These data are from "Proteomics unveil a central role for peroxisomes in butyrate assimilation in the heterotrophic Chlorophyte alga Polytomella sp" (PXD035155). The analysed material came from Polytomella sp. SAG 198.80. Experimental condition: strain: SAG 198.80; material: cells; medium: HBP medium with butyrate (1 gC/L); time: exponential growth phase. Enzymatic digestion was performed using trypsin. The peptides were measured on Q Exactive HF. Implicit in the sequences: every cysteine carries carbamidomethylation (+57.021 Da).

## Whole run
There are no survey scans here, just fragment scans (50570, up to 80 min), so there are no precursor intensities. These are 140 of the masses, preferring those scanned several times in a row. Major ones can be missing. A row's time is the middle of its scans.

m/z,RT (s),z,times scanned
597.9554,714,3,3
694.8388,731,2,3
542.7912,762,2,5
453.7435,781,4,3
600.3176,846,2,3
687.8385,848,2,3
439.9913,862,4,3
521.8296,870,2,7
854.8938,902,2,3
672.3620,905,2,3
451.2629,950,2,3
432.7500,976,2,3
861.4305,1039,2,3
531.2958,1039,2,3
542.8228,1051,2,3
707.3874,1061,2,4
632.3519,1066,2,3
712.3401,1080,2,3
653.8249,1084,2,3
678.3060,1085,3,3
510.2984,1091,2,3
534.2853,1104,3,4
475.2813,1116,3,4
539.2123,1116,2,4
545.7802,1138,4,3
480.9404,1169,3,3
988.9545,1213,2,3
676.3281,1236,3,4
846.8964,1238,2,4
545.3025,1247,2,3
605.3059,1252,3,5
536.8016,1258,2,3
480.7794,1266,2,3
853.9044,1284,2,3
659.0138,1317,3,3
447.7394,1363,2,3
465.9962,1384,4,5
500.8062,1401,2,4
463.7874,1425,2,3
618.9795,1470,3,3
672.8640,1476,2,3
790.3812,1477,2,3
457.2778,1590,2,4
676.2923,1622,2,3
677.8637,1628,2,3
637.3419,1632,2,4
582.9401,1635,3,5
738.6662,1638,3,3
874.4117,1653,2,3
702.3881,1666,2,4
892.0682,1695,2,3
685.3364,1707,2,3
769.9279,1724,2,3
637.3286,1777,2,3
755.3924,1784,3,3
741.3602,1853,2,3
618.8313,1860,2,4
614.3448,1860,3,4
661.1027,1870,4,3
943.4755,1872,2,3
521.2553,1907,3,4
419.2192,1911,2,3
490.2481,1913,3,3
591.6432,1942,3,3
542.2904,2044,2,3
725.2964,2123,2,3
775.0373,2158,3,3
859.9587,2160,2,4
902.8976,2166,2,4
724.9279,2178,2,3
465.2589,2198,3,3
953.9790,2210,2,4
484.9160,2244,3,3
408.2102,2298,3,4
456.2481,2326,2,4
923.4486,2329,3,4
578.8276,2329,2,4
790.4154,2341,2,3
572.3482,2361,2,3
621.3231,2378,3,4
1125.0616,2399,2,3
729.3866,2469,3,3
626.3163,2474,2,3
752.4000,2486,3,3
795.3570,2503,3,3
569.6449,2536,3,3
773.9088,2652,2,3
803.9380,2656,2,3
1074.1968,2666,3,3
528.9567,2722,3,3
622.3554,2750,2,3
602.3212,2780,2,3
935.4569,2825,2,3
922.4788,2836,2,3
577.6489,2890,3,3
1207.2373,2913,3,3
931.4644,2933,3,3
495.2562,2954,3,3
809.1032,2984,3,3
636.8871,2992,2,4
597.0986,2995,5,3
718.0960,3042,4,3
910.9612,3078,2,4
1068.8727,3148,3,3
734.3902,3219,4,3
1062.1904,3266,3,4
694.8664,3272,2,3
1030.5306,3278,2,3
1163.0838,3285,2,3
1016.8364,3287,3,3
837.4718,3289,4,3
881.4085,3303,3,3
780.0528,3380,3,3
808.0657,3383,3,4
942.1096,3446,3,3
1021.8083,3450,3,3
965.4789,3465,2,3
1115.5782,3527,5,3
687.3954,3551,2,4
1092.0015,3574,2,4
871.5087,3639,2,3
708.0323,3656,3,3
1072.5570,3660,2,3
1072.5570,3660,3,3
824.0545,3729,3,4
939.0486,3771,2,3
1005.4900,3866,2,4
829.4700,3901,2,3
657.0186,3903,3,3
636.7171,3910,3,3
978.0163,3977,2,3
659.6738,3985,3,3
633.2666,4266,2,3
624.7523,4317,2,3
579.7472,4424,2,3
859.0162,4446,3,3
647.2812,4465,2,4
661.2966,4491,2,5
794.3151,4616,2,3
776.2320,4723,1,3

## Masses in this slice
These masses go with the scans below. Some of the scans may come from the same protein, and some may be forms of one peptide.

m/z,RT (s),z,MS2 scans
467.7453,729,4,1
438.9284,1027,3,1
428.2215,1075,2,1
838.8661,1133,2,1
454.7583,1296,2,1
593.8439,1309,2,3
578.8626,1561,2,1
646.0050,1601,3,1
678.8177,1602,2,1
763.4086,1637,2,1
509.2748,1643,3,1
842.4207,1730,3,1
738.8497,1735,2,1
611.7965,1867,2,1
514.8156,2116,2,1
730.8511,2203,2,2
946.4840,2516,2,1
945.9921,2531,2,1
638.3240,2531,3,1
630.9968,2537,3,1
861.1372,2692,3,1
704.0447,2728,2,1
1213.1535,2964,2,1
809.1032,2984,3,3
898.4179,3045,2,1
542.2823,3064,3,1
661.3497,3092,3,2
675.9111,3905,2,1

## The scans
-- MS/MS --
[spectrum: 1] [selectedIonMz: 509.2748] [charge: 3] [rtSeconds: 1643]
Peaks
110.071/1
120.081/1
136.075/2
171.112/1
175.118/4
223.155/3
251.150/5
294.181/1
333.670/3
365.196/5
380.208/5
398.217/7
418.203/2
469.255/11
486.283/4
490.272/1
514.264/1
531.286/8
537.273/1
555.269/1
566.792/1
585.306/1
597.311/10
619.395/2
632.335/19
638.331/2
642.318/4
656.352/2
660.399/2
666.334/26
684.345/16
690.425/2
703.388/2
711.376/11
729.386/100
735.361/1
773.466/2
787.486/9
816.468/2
Ion assignments: y1 +R (175.118); y3 +QD (418.203); y4 +L (531.286); y5 +T (632.335); y6 +P (729.386); y6++ (365.196); y11++ (638.331); b2 +HL (251.150); b3 +F (398.217); b4 +A (469.255); b5 +Q (597.311); b6 +S (684.345); y4-NH3 (514.264); y6-H2O (711.376); b3-H2O (380.208); b6-H2O (666.334); b6-H2O++ (333.670); a2 (223.155); a6 (656.352); H immonium (110.071); F immonium (120.081)
Match: HLFAQSIPTLQDR
Confidence: confident
Alternatives: none found
Source protein: Eukaryotic translation initiation factor 3 subunit L (PPAR00522_LOCUS1055, A0A7S0Y9T6, Polytomella parva)

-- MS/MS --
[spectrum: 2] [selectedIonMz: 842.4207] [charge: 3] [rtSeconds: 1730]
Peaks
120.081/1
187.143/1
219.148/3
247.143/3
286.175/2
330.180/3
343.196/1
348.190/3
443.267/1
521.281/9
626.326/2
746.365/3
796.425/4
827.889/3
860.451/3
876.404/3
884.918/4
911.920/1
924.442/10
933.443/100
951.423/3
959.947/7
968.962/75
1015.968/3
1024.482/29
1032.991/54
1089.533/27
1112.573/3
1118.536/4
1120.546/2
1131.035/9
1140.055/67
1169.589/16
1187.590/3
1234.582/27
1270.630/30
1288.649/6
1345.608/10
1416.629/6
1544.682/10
Ion assignments: y4 (521.281); y8 (951.423); y11 +PSV (1234.582); y13++ +TR (746.365); y14++ +Y (827.889); y15++ +N (884.918); y16++ +P (933.443); y17++ +A (968.962); y18++ +Q (1032.991); y19++ +L (1089.533); y20++ +T (1140.055); b2 +FV (247.143); b3 +T (348.190); y15-NH3++ (876.404); y16-H2O++ (924.442); y18-NH3++ (1024.482); b3-H2O (330.180); b4-H2O (443.267); b10-NH3 (1118.536); a2 (219.148); int TLQ (343.196); F immonium (120.081)
Match: FVTLQAPNYTRPSVNSNDQAFR
Confidence: confident
Alternatives: none found
Source protein: Eukaryotic translation initiation factor 3 subunit L (PPAR00522_LOCUS1055, A0A7S0Y9T6, Polytomella parva)

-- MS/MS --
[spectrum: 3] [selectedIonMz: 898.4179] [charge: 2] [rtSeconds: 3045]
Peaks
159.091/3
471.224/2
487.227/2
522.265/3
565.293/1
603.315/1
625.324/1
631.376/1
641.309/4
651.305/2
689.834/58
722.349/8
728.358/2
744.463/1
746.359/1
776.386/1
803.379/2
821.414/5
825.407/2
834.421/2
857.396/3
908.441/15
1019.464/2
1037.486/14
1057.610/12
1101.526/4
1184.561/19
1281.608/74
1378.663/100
Ion assignments: y4 (522.265); y5 +E (651.305); y6 +A (722.349); y7 +V (821.414); y8 +S (908.441); y9 +E (1037.486); y10 +F (1184.561); y11 +P (1281.608); y11++ (641.309); y12 +P (1378.663); y12++ (689.834); y9-H2O (1019.464); int PPFE (471.224); W immonium (159.091)
Match: GSSWPPFESVAEFAER
Confidence: confident
Alternatives: none found
Source protein: Eukaryotic translation initiation factor 3 subunit L (PPAR00522_LOCUS1055, A0A7S0Y9T6, Polytomella parva)

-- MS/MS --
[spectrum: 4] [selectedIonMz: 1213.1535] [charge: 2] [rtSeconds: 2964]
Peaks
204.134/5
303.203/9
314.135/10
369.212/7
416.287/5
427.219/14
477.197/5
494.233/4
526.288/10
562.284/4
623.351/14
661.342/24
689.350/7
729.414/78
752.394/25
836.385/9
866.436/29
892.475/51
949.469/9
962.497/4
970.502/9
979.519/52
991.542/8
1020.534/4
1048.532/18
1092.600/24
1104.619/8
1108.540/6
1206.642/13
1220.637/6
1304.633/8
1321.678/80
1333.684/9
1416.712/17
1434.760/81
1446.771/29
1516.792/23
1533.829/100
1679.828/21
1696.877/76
Ion assignments: y2 +GK (204.134); y3 +V (303.203); y4 +I (416.287); y7 +PSE (729.414); y8 +Y (892.475); y9 +V (991.542); y10 +L (1104.619); y12 +ND (1333.684); y13 +L (1446.771); y17++ (970.502); b6 (623.351); b7 +E (752.394); b8 +N (866.436); b9 +I (979.519); b10 +L (1092.600); b11 +N (1206.642); b12 +D (1321.678); b12++ (661.342); b13 +L (1434.760); b14 +V (1533.829); b15 +Y (1696.877); b4-H2O (369.212); b9-NH3 (962.497); b12-NH3 (1304.633); b14-NH3 (1516.792); int PSE (314.135); int PSEI (427.219); int YPSE (477.197); int HENI (494.233); int PSEIV (526.288)
Match: TLTAVHENILNDLVYPSEIVGK
Confidence: confident
Alternatives: none found
Source protein: 40S ribosomal protein S7 (PPAR00522_LOCUS22298, A0A7S0YU64, Polytomella parva)

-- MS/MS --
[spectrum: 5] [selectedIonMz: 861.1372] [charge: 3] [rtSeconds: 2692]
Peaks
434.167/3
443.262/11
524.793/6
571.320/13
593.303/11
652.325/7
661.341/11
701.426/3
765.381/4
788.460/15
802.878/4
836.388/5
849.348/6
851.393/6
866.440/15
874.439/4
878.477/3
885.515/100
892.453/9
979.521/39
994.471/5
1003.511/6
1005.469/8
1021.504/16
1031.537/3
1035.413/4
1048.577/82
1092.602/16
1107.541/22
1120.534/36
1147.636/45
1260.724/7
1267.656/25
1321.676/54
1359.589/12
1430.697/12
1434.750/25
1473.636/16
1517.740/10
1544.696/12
Against scan 4, the neutral mass is about 156.10 Da heavier. Recurring here: that scan's b8, b9, b10, b12, b12++ and b13. Shifted by that mass: that scan's y7 to 885.515 (y8 here), y8 to 1048.577 (y9 here), y9 to 1147.636 (y10 here), y10 to 1260.724 (y11 here).
Ion assignments: y6 (701.426); y7 +S (788.460); y8 +P (885.515); y8++ (443.262); y9 +Y (1048.577); y9++ (524.793); y10 +V (1147.636); y11 +L (1260.724); b8 (866.440); b9 +I (979.521); b10 +L (1092.602); b12 +ND (1321.676); b12++ (661.341); b13 +L (1434.750); y9-NH3 (1031.537)
Match: TLTAVHENILNDLVYPSEIVGKR
Confidence: probable
Alternatives: none found
Source protein: 40S ribosomal protein S7 (PPAR00522_LOCUS22298, A0A7S0YU64, Polytomella parva)

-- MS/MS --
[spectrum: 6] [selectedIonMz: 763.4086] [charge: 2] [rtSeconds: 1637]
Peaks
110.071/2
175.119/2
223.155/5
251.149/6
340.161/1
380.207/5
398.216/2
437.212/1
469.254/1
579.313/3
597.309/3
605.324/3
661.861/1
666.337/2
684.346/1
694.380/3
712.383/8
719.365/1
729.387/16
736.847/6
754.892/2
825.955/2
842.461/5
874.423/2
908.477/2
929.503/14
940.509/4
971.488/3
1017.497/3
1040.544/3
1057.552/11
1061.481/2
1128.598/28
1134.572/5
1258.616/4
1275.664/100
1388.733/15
The same neutral mass as scan 1, in a different charge state and at about the same time. Shared peaks include that scan's b2, b3, b4, b5, b6, y1 and y6.
Ion assignments: y1 +R (175.119); y6 (729.387); y8 +SI (929.503); y9 +Q (1057.552); y10 +A (1128.598); y11 +F (1275.664); b2 +HL (251.149); b3 +F (398.216); b4 +A (469.254); b5 +Q (597.309); b6 +S (684.346); b3-H2O (380.207); b6-H2O (666.337); a2 (223.155); p-NH3++ (754.892); H immonium (110.071)
Match: HLFAQSIPTLQDR
Confidence: confident
Alternatives: none found
Source protein: Eukaryotic translation initiation factor 3 subunit L (PPAR00522_LOCUS1055, A0A7S0Y9T6, Polytomella parva)

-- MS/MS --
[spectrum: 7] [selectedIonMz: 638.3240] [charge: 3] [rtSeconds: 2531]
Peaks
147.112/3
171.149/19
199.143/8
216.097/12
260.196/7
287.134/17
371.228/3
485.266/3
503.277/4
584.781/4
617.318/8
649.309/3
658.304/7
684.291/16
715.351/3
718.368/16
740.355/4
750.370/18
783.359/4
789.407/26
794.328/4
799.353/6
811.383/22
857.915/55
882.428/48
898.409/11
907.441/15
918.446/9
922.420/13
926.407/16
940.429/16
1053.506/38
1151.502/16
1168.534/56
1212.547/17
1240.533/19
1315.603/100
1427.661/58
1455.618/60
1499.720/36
Ion assignments: y1 +K (147.112); y2 +L (260.196); y4 +NE (503.277); y5 +N (617.318); y6 +T (718.368); y7 +A (789.407); y8 +E (918.446); y10 +D[Cation:Na]L (1168.534); y10++ (584.781); y11 +F (1315.603); y11++ (658.304); y13 +AL (1499.720); y13++ (750.370); y15++ +SQ (857.915); y16++ +V (907.441); b2 +VV (199.143); b5 +SQA (485.266); b8 +LFD[Cation:Na] (882.428); y3-H2O (371.228); y10-NH3 (1151.502); y11-H2O++ (649.309); a2 (171.149); int SQ (216.097); int SQA (287.134)
Match: VVSQALFDLEATNNELK with a sodium ion in place of a proton (+21.982 Da); the site is not settled
Confidence: probable
Alternatives: none found
Source protein: 40S ribosomal protein S7 (PPAR00522_LOCUS22298, A0A7S0YU64, Polytomella parva)

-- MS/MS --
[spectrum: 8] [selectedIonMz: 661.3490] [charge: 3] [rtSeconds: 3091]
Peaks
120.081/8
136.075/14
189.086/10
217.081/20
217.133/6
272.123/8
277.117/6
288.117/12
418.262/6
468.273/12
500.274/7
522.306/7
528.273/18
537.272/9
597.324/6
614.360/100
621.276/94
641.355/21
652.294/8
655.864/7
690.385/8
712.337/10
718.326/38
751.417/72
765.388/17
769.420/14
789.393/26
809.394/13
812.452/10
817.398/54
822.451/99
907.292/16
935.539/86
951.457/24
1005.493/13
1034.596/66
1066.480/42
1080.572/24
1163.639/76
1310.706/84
Ion assignments: y5 (614.360); y6 +H (751.417); y7 +A (822.451); y8 +L (935.539); y8++ (468.273); y9 +V (1034.596); y10 +E (1163.639); y11 +F (1310.706); y11++ (655.864); y14++ +EAL (812.452); b2 +SE (217.081); b3 +A (288.117); y4-NH3 (500.274); y5-NH3 (597.324); a2 (189.086); int EAA (272.123); int FE (277.117); F immonium (120.081)
Match: SEAAEALFEVLAHPQITR
Confidence: confident
Alternatives: none found
Source protein: Signal recognition particle receptor subunit beta (PPAR00522_LOCUS19873, A0A7S0YQY2, Polytomella parva)

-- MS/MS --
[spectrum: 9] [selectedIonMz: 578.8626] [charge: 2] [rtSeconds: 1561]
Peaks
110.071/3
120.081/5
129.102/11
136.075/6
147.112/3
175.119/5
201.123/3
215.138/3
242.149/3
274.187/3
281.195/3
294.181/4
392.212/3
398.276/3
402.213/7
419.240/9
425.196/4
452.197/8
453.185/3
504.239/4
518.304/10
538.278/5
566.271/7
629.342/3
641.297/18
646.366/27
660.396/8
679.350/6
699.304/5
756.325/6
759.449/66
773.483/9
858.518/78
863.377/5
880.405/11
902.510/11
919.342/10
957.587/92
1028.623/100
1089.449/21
Ion assignments: y1 +R (175.119); y3 +PF (419.240); y4 +V (518.304); y5 +Q (646.366); y6 +I (759.449); y7 +V (858.518); y8 +V (957.587); y9 +A (1028.623); b4 (398.276); y3-NH3 (402.213); y5-NH3 (629.342); b3-H2O (281.195); int IQ (242.149); F immonium (120.081)
Match: KAVVIQVPFR
Confidence: confident
Alternatives: none found
Source protein: 40S ribosomal protein S7 (PPAR00522_LOCUS22298, A0A7S0YU64, Polytomella parva)

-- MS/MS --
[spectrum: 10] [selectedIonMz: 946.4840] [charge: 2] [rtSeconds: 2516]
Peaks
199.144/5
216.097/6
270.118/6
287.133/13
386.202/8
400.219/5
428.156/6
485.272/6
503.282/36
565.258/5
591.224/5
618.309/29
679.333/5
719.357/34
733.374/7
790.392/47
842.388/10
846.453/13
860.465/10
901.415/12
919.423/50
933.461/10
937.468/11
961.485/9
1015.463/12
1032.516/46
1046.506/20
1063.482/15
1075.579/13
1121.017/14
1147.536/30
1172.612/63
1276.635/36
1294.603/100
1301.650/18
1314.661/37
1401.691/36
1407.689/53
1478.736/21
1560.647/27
Relative to scan 7, the neutral mass is about 21.00 Da lighter. Recurring here: that scan's b2, b5 and y4. Moved by the same mass: scan 7's y10 to 1147.536, y11 to 1294.603, y13 to 1478.736.
Ion assignments: y4 (503.282); y5 +N[Deamidated] (618.309); y6 +T (719.357); y7 +A (790.392); y8 +E (919.423); y9 +L (1032.516); y10 +D (1147.536); y11 +F (1294.603); y12 +L (1407.689); y13 +A (1478.736); b2 +VV (199.144); b5 +SQA (485.272); y8-H2O (901.415); p-H2O++ (937.468); int SQ (216.097); int SQA (287.133); int VSQA (386.202); int SQAL (400.219)
Match: VVSQALFDLEATN[Deamidated]NELK
Confidence: probable
Alternatives: none found
Source protein: 40S ribosomal protein S7 (PPAR00522_LOCUS22298, A0A7S0YU64, Polytomella parva)

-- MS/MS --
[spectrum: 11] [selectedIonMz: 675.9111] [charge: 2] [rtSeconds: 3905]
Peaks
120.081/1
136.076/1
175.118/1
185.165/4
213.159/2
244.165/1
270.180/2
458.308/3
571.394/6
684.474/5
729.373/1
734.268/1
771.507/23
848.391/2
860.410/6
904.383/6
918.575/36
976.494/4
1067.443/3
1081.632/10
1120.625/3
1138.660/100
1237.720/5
Ion assignments: y1 +R (175.118); y4 +GLL (458.308); y5 +L (571.394); y6 +L (684.474); y7 +S (771.507); y8 +F (918.575); y9 +Y (1081.632); y10 +G (1138.660); y11 +V (1237.720); b2 +LV (213.159); b3 +G (270.180); a2 (185.165); F immonium (120.081); Y immonium (136.076)
Match: LVGYFSLLGLLR
Confidence: confident
Alternatives: none found
Source protein: Eukaryotic translation initiation factor 3 subunit L (PPAR00522_LOCUS1055, A0A7S0Y9T6, Polytomella parva)

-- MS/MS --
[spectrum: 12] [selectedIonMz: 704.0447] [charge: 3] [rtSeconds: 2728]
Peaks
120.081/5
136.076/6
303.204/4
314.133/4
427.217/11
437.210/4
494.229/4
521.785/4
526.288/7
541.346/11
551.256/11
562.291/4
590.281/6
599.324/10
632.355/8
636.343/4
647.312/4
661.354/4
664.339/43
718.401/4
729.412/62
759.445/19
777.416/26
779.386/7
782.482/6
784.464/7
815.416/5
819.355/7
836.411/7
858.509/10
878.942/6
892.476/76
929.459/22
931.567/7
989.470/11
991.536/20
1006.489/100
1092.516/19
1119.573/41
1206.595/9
Relative to scan 4, this peptide measures about 315.18 Da lighter. The peaks in common include that scan's y3, y7, y8 and y9. Moved by the same mass: scan 4's b7 to 437.210 (b4 here), b8 to 551.256 (b5 here), b9 to 664.339 (b6 here), b10 to 777.416 (b7 here), b12 to 1006.489 (b9 here).
Ion assignments: y3 +VGK (303.204); y6 +SEI (632.355); y7 +P (729.412); y8 +Y (892.476); y9 +V (991.536); b4 (437.210); b5 +N (551.256); b6 +I (664.339); b7 +L (777.416); b9 +ND (1006.489); b10 +L (1119.573); b6-NH3 (647.312); b9-NH3 (989.470); a6 (636.343); int PSE (314.133); int PSEI (427.217); int HENI (494.229); int PSEIV (526.288); Y immonium (136.076)
Match: AVHENILNDLVYPSEIVGK
Confidence: confident
Alternatives: none found
Source protein: 40S ribosomal protein S7 (PPAR00522_LOCUS22298, A0A7S0YU64, Polytomella parva)

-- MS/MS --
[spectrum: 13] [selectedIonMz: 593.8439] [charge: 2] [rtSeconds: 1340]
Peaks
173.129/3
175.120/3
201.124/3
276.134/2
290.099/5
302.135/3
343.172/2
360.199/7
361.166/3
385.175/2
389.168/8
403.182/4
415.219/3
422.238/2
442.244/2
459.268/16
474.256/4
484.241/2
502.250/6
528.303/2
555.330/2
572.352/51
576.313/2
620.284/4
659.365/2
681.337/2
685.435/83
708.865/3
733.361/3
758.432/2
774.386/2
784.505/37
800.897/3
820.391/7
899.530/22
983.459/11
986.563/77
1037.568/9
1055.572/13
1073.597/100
Ion assignments: y1 +R (175.120); y3 +AN (360.199); y4 +V (459.268); y5 +I (572.352); y6 +I (685.435); y7 +V (784.505); y8 +D (899.530); y9 +S (986.563); y10 +S (1073.597); b2 +IS (201.124); b4 +SD (403.182); b5 +V (502.250); y3-NH3 (343.172); y4-NH3 (442.244); y5-NH3 (555.330); b4-H2O (385.175); b5-H2O (484.241); a2 (173.129); a5 (474.256); int SSD (290.099); int SDV (302.135); int SSDV (389.168); int SDVI (415.219)
Match: ISSDVIIVANR
Confidence: confident
Alternatives: none found
Source protein: 40S ribosomal protein S7 (PPAR00522_LOCUS22298, A0A7S0YU64, Polytomella parva)

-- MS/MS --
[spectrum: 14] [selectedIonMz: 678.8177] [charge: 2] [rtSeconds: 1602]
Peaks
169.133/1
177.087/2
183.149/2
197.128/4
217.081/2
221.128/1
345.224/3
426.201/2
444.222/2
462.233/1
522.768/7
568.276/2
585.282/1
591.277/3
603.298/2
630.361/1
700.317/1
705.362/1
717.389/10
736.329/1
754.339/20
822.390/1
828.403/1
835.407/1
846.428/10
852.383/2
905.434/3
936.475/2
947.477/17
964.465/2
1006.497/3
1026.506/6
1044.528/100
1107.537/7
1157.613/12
Ion assignments: y2 +SA (177.087); y6 (603.298); b4 (462.233); b5 +E (591.277); b6 +Y (754.339); b7++ +P (426.201); y6-H2O (585.282); b4-H2O (444.222); b6-H2O (736.329)
Match: DAKFEYPISESA
Confidence: confident
Alternatives: none found
Source protein: 40S ribosomal protein S7 (PPAR00522_LOCUS22298, A0A7S0YU64, Polytomella parva)
Likely also present: VPIPTESGLDAVR (2+), giving b2 (197.128); y3 (345.224); y7 (717.389); y8 (846.428); y9 (947.477); y10 (1044.528); y11 (1157.613)

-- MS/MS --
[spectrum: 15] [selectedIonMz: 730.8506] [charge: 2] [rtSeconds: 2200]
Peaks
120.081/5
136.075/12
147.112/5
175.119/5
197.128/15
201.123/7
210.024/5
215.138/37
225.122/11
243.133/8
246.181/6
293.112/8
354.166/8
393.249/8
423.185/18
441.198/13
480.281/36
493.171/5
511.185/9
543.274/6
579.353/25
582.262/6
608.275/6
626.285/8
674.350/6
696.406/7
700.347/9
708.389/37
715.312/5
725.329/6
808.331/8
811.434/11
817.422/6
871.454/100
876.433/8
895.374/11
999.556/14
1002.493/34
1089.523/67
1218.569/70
Ion assignments: y1 +K (147.112); y2 +V (246.181); y3 +F (393.249); y4 +S (480.281); y5 +V (579.353); y6 +E (708.389); y7 +Y (871.454); y8 +M (1002.493); y9 +S (1089.523); y10 +E (1218.569); b2 +EI (243.133); b2-H2O (225.122); b3-H2O (354.166); b4-H2O (441.198); a2 (215.138); int YE (293.112); int ESMY (511.185); F immonium (120.081); Y immonium (136.075)
Match: EIESMYEVSFVK
Confidence: confident
Alternatives: none found
Source protein: Eukaryotic translation initiation factor 3 subunit L (PPAR00522_LOCUS1055, A0A7S0Y9T6, Polytomella parva)

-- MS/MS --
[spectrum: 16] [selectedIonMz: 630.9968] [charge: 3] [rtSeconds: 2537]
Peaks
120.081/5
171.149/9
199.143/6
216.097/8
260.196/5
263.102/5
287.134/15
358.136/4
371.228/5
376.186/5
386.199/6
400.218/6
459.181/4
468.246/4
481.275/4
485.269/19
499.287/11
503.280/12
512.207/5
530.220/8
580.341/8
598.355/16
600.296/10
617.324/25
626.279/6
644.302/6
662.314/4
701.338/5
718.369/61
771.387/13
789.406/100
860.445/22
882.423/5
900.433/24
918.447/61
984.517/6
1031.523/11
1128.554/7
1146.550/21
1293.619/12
Relative to scan 10, the neutral mass is about 0.98 Da lighter. Shared peaks include that scan's b2, b5 and y4. Shifted by that mass: scan 10's y5 to 617.324, y6 to 718.369, y7 to 789.406, y8 to 918.447, y9 to 1031.523.
Ion assignments: y2 +LK (260.196); y4 +NE (503.280); y5 +N (617.324); y6 +T (718.369); y7 +A (789.406); y8 +E (918.447); y9 +L (1031.523); y10 +D (1146.550); y11 +F (1293.619); b2 +VV (199.143); b5 +SQA (485.269); b6 +L (598.355); b8 +FD (860.445); y3-H2O (371.228); y5-NH3 (600.296); y6-NH3 (701.338); y7-H2O (771.387); y7-H2O++ (386.199); y8-H2O (900.433); y10-H2O (1128.554); b5-NH3 (468.246); b6-H2O (580.341); a2 (171.149); int SQ (216.097); int FD (263.102); int SQA (287.134); int NNE (358.136); int LFD (376.186); int SQAL (400.218); int TNNE (459.181); F immonium (120.081)
Match: VVSQALFDLEATNNELK
Confidence: confident
Alternatives: none found
Source protein: 40S ribosomal protein S7 (PPAR00522_LOCUS22298, A0A7S0YU64, Polytomella parva)

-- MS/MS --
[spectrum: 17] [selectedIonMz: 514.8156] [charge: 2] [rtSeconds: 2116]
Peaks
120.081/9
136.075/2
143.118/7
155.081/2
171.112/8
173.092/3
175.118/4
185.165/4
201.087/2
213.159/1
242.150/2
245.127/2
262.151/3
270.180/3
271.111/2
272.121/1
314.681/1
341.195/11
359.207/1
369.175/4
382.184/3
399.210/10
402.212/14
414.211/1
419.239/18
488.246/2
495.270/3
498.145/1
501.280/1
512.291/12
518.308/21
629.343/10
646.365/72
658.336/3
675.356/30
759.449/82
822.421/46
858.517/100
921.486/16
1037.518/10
Relative to scan 9, the neutral mass is about 128.09 Da lighter. Shared peaks include that scan's y1, y3, y4, y5, y6 and y7. Moved by the same mass: that scan's b4 to 270.180 (b3 here).
Ion assignments: y1 +R (175.118); y3 +PF (419.239); y4 +V (518.308); y5 +Q (646.365); y6 +I (759.449); y7 +V (858.517); b2 +AV (171.112); b3 +V (270.180); y3-NH3 (402.212); y4-NH3 (501.280); y5-NH3 (629.343); a2 (143.118); int VI-CO (185.165); int VI (213.159); int IQ (242.150); int PF (245.127); F immonium (120.081)
Match: AVVIQVPFR
Confidence: confident
Alternatives: none found
Source protein: 40S ribosomal protein S7 (PPAR00522_LOCUS22298, A0A7S0YU64, Polytomella parva)
Likely also present: EAFPGDVFYLHSR (3+), giving b2 (201.087); y2 (262.151); y3 (399.210); y4 (512.291); y5 (675.356); y6 (822.421); y7 (921.486)

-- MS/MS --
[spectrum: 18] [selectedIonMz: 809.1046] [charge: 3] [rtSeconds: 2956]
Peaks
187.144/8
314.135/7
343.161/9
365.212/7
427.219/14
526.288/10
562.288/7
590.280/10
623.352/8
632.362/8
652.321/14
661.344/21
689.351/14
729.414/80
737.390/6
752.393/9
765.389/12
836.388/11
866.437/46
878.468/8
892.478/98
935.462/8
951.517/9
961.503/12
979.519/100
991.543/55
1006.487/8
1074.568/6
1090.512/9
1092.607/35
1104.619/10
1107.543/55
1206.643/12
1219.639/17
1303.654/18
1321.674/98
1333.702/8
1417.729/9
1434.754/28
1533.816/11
The same neutral mass as scan 4, in a different charge state and at about the same time. Shared peaks include that scan's b12++, b13, b14, y7, y8, y9, y10 and y12.
Ion assignments: y6 (632.362); y7 +P (729.414); y7++ (365.212); y8 +Y (892.478); y9 +V (991.543); y10 +L (1104.619); y12 +ND (1333.702); b6 (623.352); b7 +E (752.393); b8 +N (866.437); b9 +I (979.519); b10 +L (1092.607); b11 +N (1206.643); b12 +D (1321.674); b12++ (661.344); b13 +L (1434.754); b14 +V (1533.816); b9-H2O (961.503); b12-H2O (1303.654); b13-NH3 (1417.729); a2 (187.144); int PSE (314.135); int LND (343.161); int PSEI (427.219); int PSEIV (526.288)
Match: TLTAVHENILNDLVYPSEIVGK
Confidence: confident
Alternatives: none found
Source protein: 40S ribosomal protein S7 (PPAR00522_LOCUS22298, A0A7S0YU64, Polytomella parva)

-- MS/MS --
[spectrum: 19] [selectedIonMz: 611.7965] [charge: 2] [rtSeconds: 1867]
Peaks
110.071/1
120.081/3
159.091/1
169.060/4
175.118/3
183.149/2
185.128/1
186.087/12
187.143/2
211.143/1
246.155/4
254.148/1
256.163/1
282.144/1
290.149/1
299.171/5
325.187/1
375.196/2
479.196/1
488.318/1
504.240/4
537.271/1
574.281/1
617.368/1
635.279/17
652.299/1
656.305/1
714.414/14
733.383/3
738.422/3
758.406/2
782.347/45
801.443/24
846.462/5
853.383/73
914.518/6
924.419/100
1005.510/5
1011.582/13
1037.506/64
Ion assignments: y1 +R (175.118); y2 +A (246.155); y3 +E (375.196); y4 +E (504.240); y5 +M (635.279); y6 +F (782.347); y7 +A (853.383); y8 +A (924.419); y9 +L (1037.506); b2 +GQ (186.087); b3 +L (299.171); y10-H2O++ (574.281); b2-NH3 (169.060); b3-NH3 (282.144); int LA (185.128); int LAA (256.163); int AAF (290.149); int AFME (479.196); F immonium (120.081)
Match: GQLAAFMEEAR
Confidence: confident
Alternatives: none found
Source protein: Eukaryotic translation initiation factor 3 subunit L (PPAR00522_LOCUS1055, A0A7S0Y9T6, Polytomella parva)

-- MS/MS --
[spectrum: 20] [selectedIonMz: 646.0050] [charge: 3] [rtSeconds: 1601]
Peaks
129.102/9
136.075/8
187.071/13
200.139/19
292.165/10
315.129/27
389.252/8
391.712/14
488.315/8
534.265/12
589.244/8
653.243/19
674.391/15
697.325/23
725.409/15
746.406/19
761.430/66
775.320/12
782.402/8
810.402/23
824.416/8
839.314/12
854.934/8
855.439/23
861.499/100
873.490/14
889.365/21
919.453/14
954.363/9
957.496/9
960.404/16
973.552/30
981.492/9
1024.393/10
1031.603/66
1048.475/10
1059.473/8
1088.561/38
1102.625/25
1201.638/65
Ion assignments: y6 (725.409); y8 +TF (973.552); y9 +D (1088.561); y10 +L (1201.638); y14++ (854.934); y1-H2O (129.102); y7-NH3 (855.439); a2 (200.139); Y immonium (136.075)
Match: NISEYKLDTFTSVYKK
Confidence: probable
Alternatives: none found
Source protein: 40S ribosomal protein S7 (PPAR00522_LOCUS22298, A0A7S0YU64, Polytomella parva)

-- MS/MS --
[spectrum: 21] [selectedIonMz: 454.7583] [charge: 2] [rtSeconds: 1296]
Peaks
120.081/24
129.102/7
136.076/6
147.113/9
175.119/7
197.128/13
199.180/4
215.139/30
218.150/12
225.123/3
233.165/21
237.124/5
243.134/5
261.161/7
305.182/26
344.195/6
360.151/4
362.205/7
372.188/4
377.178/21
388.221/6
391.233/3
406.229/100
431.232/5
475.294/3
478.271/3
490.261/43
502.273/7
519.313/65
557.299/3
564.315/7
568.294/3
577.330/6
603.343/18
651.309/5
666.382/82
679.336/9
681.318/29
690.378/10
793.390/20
Ion assignments: y1 +K (147.113); y2 +A (218.150); y3 +S (305.182); y4 +T (406.229); y5 +I (519.313); y6 +F (666.382); b2 +EL (243.134); y1-H2O (129.102); y4-H2O (388.221); b2-H2O (225.123); b3-H2O (372.188); a2 (215.139); a3 (362.205); int LF-CO (233.165); int LF (261.161); int LFIT (475.294); F immonium (120.081)
Match: ELFITSAK
Confidence: confident
Alternatives: none found
Source protein: 40S ribosomal protein S7 (PPAR00522_LOCUS22298, A0A7S0YU64, Polytomella parva)

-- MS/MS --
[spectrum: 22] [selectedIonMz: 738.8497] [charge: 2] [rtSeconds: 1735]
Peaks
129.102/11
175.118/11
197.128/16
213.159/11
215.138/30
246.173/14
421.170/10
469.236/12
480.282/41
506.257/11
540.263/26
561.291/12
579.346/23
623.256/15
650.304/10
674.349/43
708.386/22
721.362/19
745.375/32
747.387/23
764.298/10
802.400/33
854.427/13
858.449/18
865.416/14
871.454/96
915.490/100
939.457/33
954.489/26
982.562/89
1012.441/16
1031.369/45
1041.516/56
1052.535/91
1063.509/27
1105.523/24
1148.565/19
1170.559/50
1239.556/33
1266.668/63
Relative to scan 15, this peptide measures about 16.00 Da heavier. The peaks in common include scan 15's y4, y5, y6 and y7. Shifted by that mass: that scan's y9 to 1105.523.
Ion assignments: y4 (480.282); y5 +V (579.346); y6 +E (708.386); y7 +Y (871.454); y9 +SM[Oxidation] (1105.523); y1-H2O (129.102); y7-NH3 (854.427); y8-CH4SO (954.489); y9-CH4SO (1041.516); y10-CH4SO (1170.559); a2 (215.138)
Match: EIESM[Oxidation]YEVSFVK
Confidence: probable
Alternatives: none found
Source protein: Eukaryotic translation initiation factor 3 subunit L (PPAR00522_LOCUS1055, A0A7S0Y9T6, Polytomella parva)

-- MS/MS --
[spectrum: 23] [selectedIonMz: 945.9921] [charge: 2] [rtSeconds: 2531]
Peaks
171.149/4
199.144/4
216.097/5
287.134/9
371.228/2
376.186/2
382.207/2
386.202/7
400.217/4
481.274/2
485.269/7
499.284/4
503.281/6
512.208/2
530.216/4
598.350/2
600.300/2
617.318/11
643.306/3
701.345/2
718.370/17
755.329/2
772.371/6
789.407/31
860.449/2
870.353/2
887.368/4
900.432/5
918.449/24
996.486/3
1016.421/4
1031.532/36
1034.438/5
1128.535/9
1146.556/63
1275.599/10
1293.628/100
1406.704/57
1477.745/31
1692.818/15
The same neutral mass as scan 16, in a different charge state and at about the same time. Shared peaks include scan 16's y4, y5, y6, y7, y8, y9, y10 and y11.
Ion assignments: y4 (503.281); y5 +N (617.318); y6 +T (718.370); y7 +A (789.407); y8 +E (918.449); y9 +L (1031.532); y10 +D (1146.556); y11 +F (1293.628); y12 +L (1406.704); y13 +A (1477.745); y15 +SQ (1692.818); b2 +VV (199.144); b5 +SQA (485.269); b6 +L (598.350); b8 +FD (860.449); y3-H2O (371.228); y5-NH3 (600.300); y6-NH3 (701.345); y7-NH3 (772.371); y8-H2O (900.432); a2 (171.149); int SQ (216.097); int SQA (287.134); int LFD (376.186); int VSQA (386.202); int SQAL (400.217)
Match: VVSQALFDLEATNNELK
Confidence: confident
Alternatives: none found
Source protein: 40S ribosomal protein S7 (PPAR00522_LOCUS22298, A0A7S0YU64, Polytomella parva)

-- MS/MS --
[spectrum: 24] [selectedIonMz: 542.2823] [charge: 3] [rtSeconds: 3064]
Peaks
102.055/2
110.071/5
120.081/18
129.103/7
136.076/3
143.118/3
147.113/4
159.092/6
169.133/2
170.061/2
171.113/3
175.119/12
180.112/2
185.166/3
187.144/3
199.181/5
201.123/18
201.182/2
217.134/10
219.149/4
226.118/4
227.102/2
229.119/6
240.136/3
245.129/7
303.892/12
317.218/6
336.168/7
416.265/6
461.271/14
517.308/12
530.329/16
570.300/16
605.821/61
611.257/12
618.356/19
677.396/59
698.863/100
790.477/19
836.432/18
Ion assignments: y1 +R (175.119); y3 +LQ (416.265); y4 +T (517.308); y5 +T (618.356); y10++ (570.300); y11++ +A (605.821); y12++ +W (698.863); b2 +DI (229.119); a2 (201.123); int AV-CO (143.118); int AV (171.113); W immonium (159.092)
Match: DIWAVETVATTLQR with a sodium ion in place of a proton (+21.982 Da); the site is not settled
Confidence: probable
Alternatives: none found
Source protein: Eukaryotic translation initiation factor 3 subunit L (PPAR00522_LOCUS1055, A0A7S0Y9T6, Polytomella parva)

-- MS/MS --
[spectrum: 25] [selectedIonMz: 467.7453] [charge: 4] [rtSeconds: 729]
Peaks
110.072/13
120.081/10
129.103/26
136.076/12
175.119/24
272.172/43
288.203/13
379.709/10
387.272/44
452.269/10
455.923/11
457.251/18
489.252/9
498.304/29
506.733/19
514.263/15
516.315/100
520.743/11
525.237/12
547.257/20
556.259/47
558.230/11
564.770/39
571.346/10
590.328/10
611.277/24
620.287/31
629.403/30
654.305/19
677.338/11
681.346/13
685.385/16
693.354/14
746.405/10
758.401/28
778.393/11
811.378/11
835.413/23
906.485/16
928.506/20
Ion assignments: y1 +R (175.119); y2 +L (288.203); y3 +V (387.272); y4 +E (516.315); y5 +L (629.403); b9++ (556.259); b10++ +Q (620.287); y4-H2O (498.304); b9-H2O++ (547.257); b10-H2O++ (611.277); H immonium (110.072); Y immonium (136.076)
Match: VKNHYMHSNQLEVLR
Confidence: probable
Alternatives: none found
Source protein: Eukaryotic translation initiation factor 3 subunit L (PPAR00522_LOCUS1055, A0A7S0Y9T6, Polytomella parva)

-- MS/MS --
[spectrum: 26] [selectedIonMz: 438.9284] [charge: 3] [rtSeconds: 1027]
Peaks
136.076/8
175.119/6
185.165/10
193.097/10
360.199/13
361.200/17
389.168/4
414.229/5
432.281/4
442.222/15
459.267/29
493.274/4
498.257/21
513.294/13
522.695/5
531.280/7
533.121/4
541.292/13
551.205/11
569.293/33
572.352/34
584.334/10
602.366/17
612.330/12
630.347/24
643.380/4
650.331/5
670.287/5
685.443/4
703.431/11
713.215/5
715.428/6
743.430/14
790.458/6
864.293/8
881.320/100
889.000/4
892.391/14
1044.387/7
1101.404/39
Relative to scan 13, this peptide measures about 128.09 Da heavier. Shared peaks include scan 13's y1, y3, y4, y5 and y6. Shifted by that mass: that scan's b4 to 531.280 (b5 here), b5 to 630.347 (b6 here).
Ion assignments: y1 +R (175.119); y3 +AN (360.199); y4 +V (459.267); y5 +I (572.352); y6 +I (685.443); b5 (531.280); b6 +V (630.347); b7 +I (743.430); b6-H2O (612.330); int SSDV (389.168)
Match: KISSDVIIVANR
Confidence: confident
Alternatives: none found
Source protein: 40S ribosomal protein S7 (PPAR00522_LOCUS22298, A0A7S0YU64, Polytomella parva)

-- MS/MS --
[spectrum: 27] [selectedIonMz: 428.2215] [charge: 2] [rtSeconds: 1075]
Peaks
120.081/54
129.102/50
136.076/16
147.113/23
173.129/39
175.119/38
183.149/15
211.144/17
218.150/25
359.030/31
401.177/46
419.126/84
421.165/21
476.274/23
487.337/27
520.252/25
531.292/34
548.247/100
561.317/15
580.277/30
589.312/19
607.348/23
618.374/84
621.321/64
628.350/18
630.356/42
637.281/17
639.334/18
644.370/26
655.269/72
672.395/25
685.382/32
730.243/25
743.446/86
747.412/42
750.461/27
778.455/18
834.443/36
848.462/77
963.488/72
Ion assignments: none made
Match: no confident match

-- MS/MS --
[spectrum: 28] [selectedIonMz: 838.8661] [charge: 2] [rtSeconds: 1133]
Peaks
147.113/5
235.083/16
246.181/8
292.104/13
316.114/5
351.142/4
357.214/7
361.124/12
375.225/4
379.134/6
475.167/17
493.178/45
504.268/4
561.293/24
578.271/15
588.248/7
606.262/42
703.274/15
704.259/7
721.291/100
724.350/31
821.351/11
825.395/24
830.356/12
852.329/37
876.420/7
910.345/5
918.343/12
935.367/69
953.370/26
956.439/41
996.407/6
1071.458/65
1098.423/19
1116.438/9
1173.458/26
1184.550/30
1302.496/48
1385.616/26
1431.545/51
Ion assignments: y1 +K (147.113); y2 +V (246.181); y3 +E (375.225); y4 +E (504.268); y5 +G (561.293); y6 +Y (724.350); y7 +T (825.395); y8 +M (956.439); y9 +D (1071.458); y10 +L (1184.550); y12 +SN (1385.616); b2 +HN[Ammonia-loss] (235.083); b3 +G (292.104); b4 +S (379.134); b5 +N (493.178); b6 +L (606.262); b7 +D (721.291); b8 +M (852.329); b9 +T (953.370); b10 +Y (1116.438); b11 +G (1173.458); b12 +E (1302.496); b13 +E (1431.545); y3-H2O (357.214); b4-H2O (361.124); b5-H2O (475.167); b6-H2O (588.248); b7-H2O (703.274); b7-NH3 (704.259); b9-H2O (935.367); b10-H2O (1098.423); a4 (351.142); a6 (578.271); p-NH3++ (830.356); int GEE (316.114)
Match: HN[Ammonia-loss]GSNLDMTYGEEVK
Confidence: likely
Alternatives: none found
Source protein: Eukaryotic translation initiation factor 3 subunit L (PPAR00522_LOCUS1055, A0A7S0Y9T6, Polytomella parva), if the peptide is right

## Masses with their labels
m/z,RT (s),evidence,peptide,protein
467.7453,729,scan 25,VKNHYMHSNQLEVLR,Eukaryotic translation initiation factor 3 subunit L (A0A7S0Y9T6)
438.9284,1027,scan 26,KISSDVIIVANR,40S ribosomal protein S7 (A0A7S0YU64)
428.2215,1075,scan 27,no label,-
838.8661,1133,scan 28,HN[Ammonia-loss]GSNLDMTYGEEVK (uncertain),"Eukaryotic translation initiation factor 3 subunit L (A0A7S0Y9T6), if the peptide is right"
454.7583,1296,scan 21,ELFITSAK,40S ribosomal protein S7 (A0A7S0YU64)
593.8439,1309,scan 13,ISSDVIIVANR,40S ribosomal protein S7 (A0A7S0YU64)
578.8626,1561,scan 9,KAVVIQVPFR,40S ribosomal protein S7 (A0A7S0YU64)
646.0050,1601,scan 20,NISEYKLDTFTSVYKK,40S ribosomal protein S7 (A0A7S0YU64)
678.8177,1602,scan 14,DAKFEYPISESA,40S ribosomal protein S7 (A0A7S0YU64)
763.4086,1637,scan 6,HLFAQSIPTLQDR,Eukaryotic translation initiation factor 3 subunit L (A0A7S0Y9T6)
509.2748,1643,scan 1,HLFAQSIPTLQDR,Eukaryotic translation initiation factor 3 subunit L (A0A7S0Y9T6)
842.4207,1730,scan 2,FVTLQAPNYTRPSVNSNDQAFR,Eukaryotic translation initiation factor 3 subunit L (A0A7S0Y9T6)
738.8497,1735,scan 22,EIESM[Oxidation]YEVSFVK,Eukaryotic translation initiation factor 3 subunit L (A0A7S0Y9T6)
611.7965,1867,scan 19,GQLAAFMEEAR,Eukaryotic translation initiation factor 3 subunit L (A0A7S0Y9T6)
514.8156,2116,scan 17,AVVIQVPFR,40S ribosomal protein S7 (A0A7S0YU64)
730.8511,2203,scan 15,EIESMYEVSFVK,Eukaryotic translation initiation factor 3 subunit L (A0A7S0Y9T6)
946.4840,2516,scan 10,VVSQALFDLEATN[Deamidated]NELK,40S ribosomal protein S7 (A0A7S0YU64)
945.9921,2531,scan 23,VVSQALFDLEATNNELK,40S ribosomal protein S7 (A0A7S0YU64)
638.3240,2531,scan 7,VVSQALFDLEATNNELK with a sodium ion in place of a proton (+21.982 Da) (unlocalised),40S ribosomal protein S7 (A0A7S0YU64)
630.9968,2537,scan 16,VVSQALFDLEATNNELK,40S ribosomal protein S7 (A0A7S0YU64)
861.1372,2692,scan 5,TLTAVHENILNDLVYPSEIVGKR,40S ribosomal protein S7 (A0A7S0YU64)
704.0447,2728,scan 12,AVHENILNDLVYPSEIVGK,40S ribosomal protein S7 (A0A7S0YU64)
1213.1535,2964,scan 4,TLTAVHENILNDLVYPSEIVGK,40S ribosomal protein S7 (A0A7S0YU64)
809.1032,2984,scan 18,TLTAVHENILNDLVYPSEIVGK,40S ribosomal protein S7 (A0A7S0YU64)
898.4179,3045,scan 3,GSSWPPFESVAEFAER,Eukaryotic translation initiation factor 3 subunit L (A0A7S0Y9T6)
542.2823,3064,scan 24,DIWAVETVATTLQR with a sodium ion in place of a proton (+21.982 Da) (unlocalised),Eukaryotic translation initiation factor 3 subunit L (A0A7S0Y9T6)
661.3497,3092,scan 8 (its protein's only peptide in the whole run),SEAAEALFEVLAHPQITR,Signal recognition particle receptor subunit beta (A0A7S0YQY2) (rests on one peptide)
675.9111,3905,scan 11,LVGYFSLLGLLR,Eukaryotic translation initiation factor 3 subunit L (A0A7S0Y9T6)

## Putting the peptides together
- Scans 1, 2, 3, 6, 11, 15, 19, 22, 24 and 25: 8 peptides of Eukaryotic translation initiation factor 3 subunit L (PPAR00522_LOCUS1055, A0A7S0Y9T6, Polytomella parva). These scans cover residues 36-47, 55-70, 85-97, 162-175, 210-221, 290-304 and 368-400 of its 519 residues. Scan 28 may belong here too.
- Scans 4, 5, 7, 9, 10, 12, 13, 14, 16, 17, 18, 20, 21, 23 and 26: 11 peptides of 40S ribosomal protein S7 (PPAR00522_LOCUS22298, A0A7S0YU64, Polytomella parva). These scans cover residues 21-37, 42-49, 58-67, 86-97, 116-138, 159-174 and 179-190 of its 190 residues.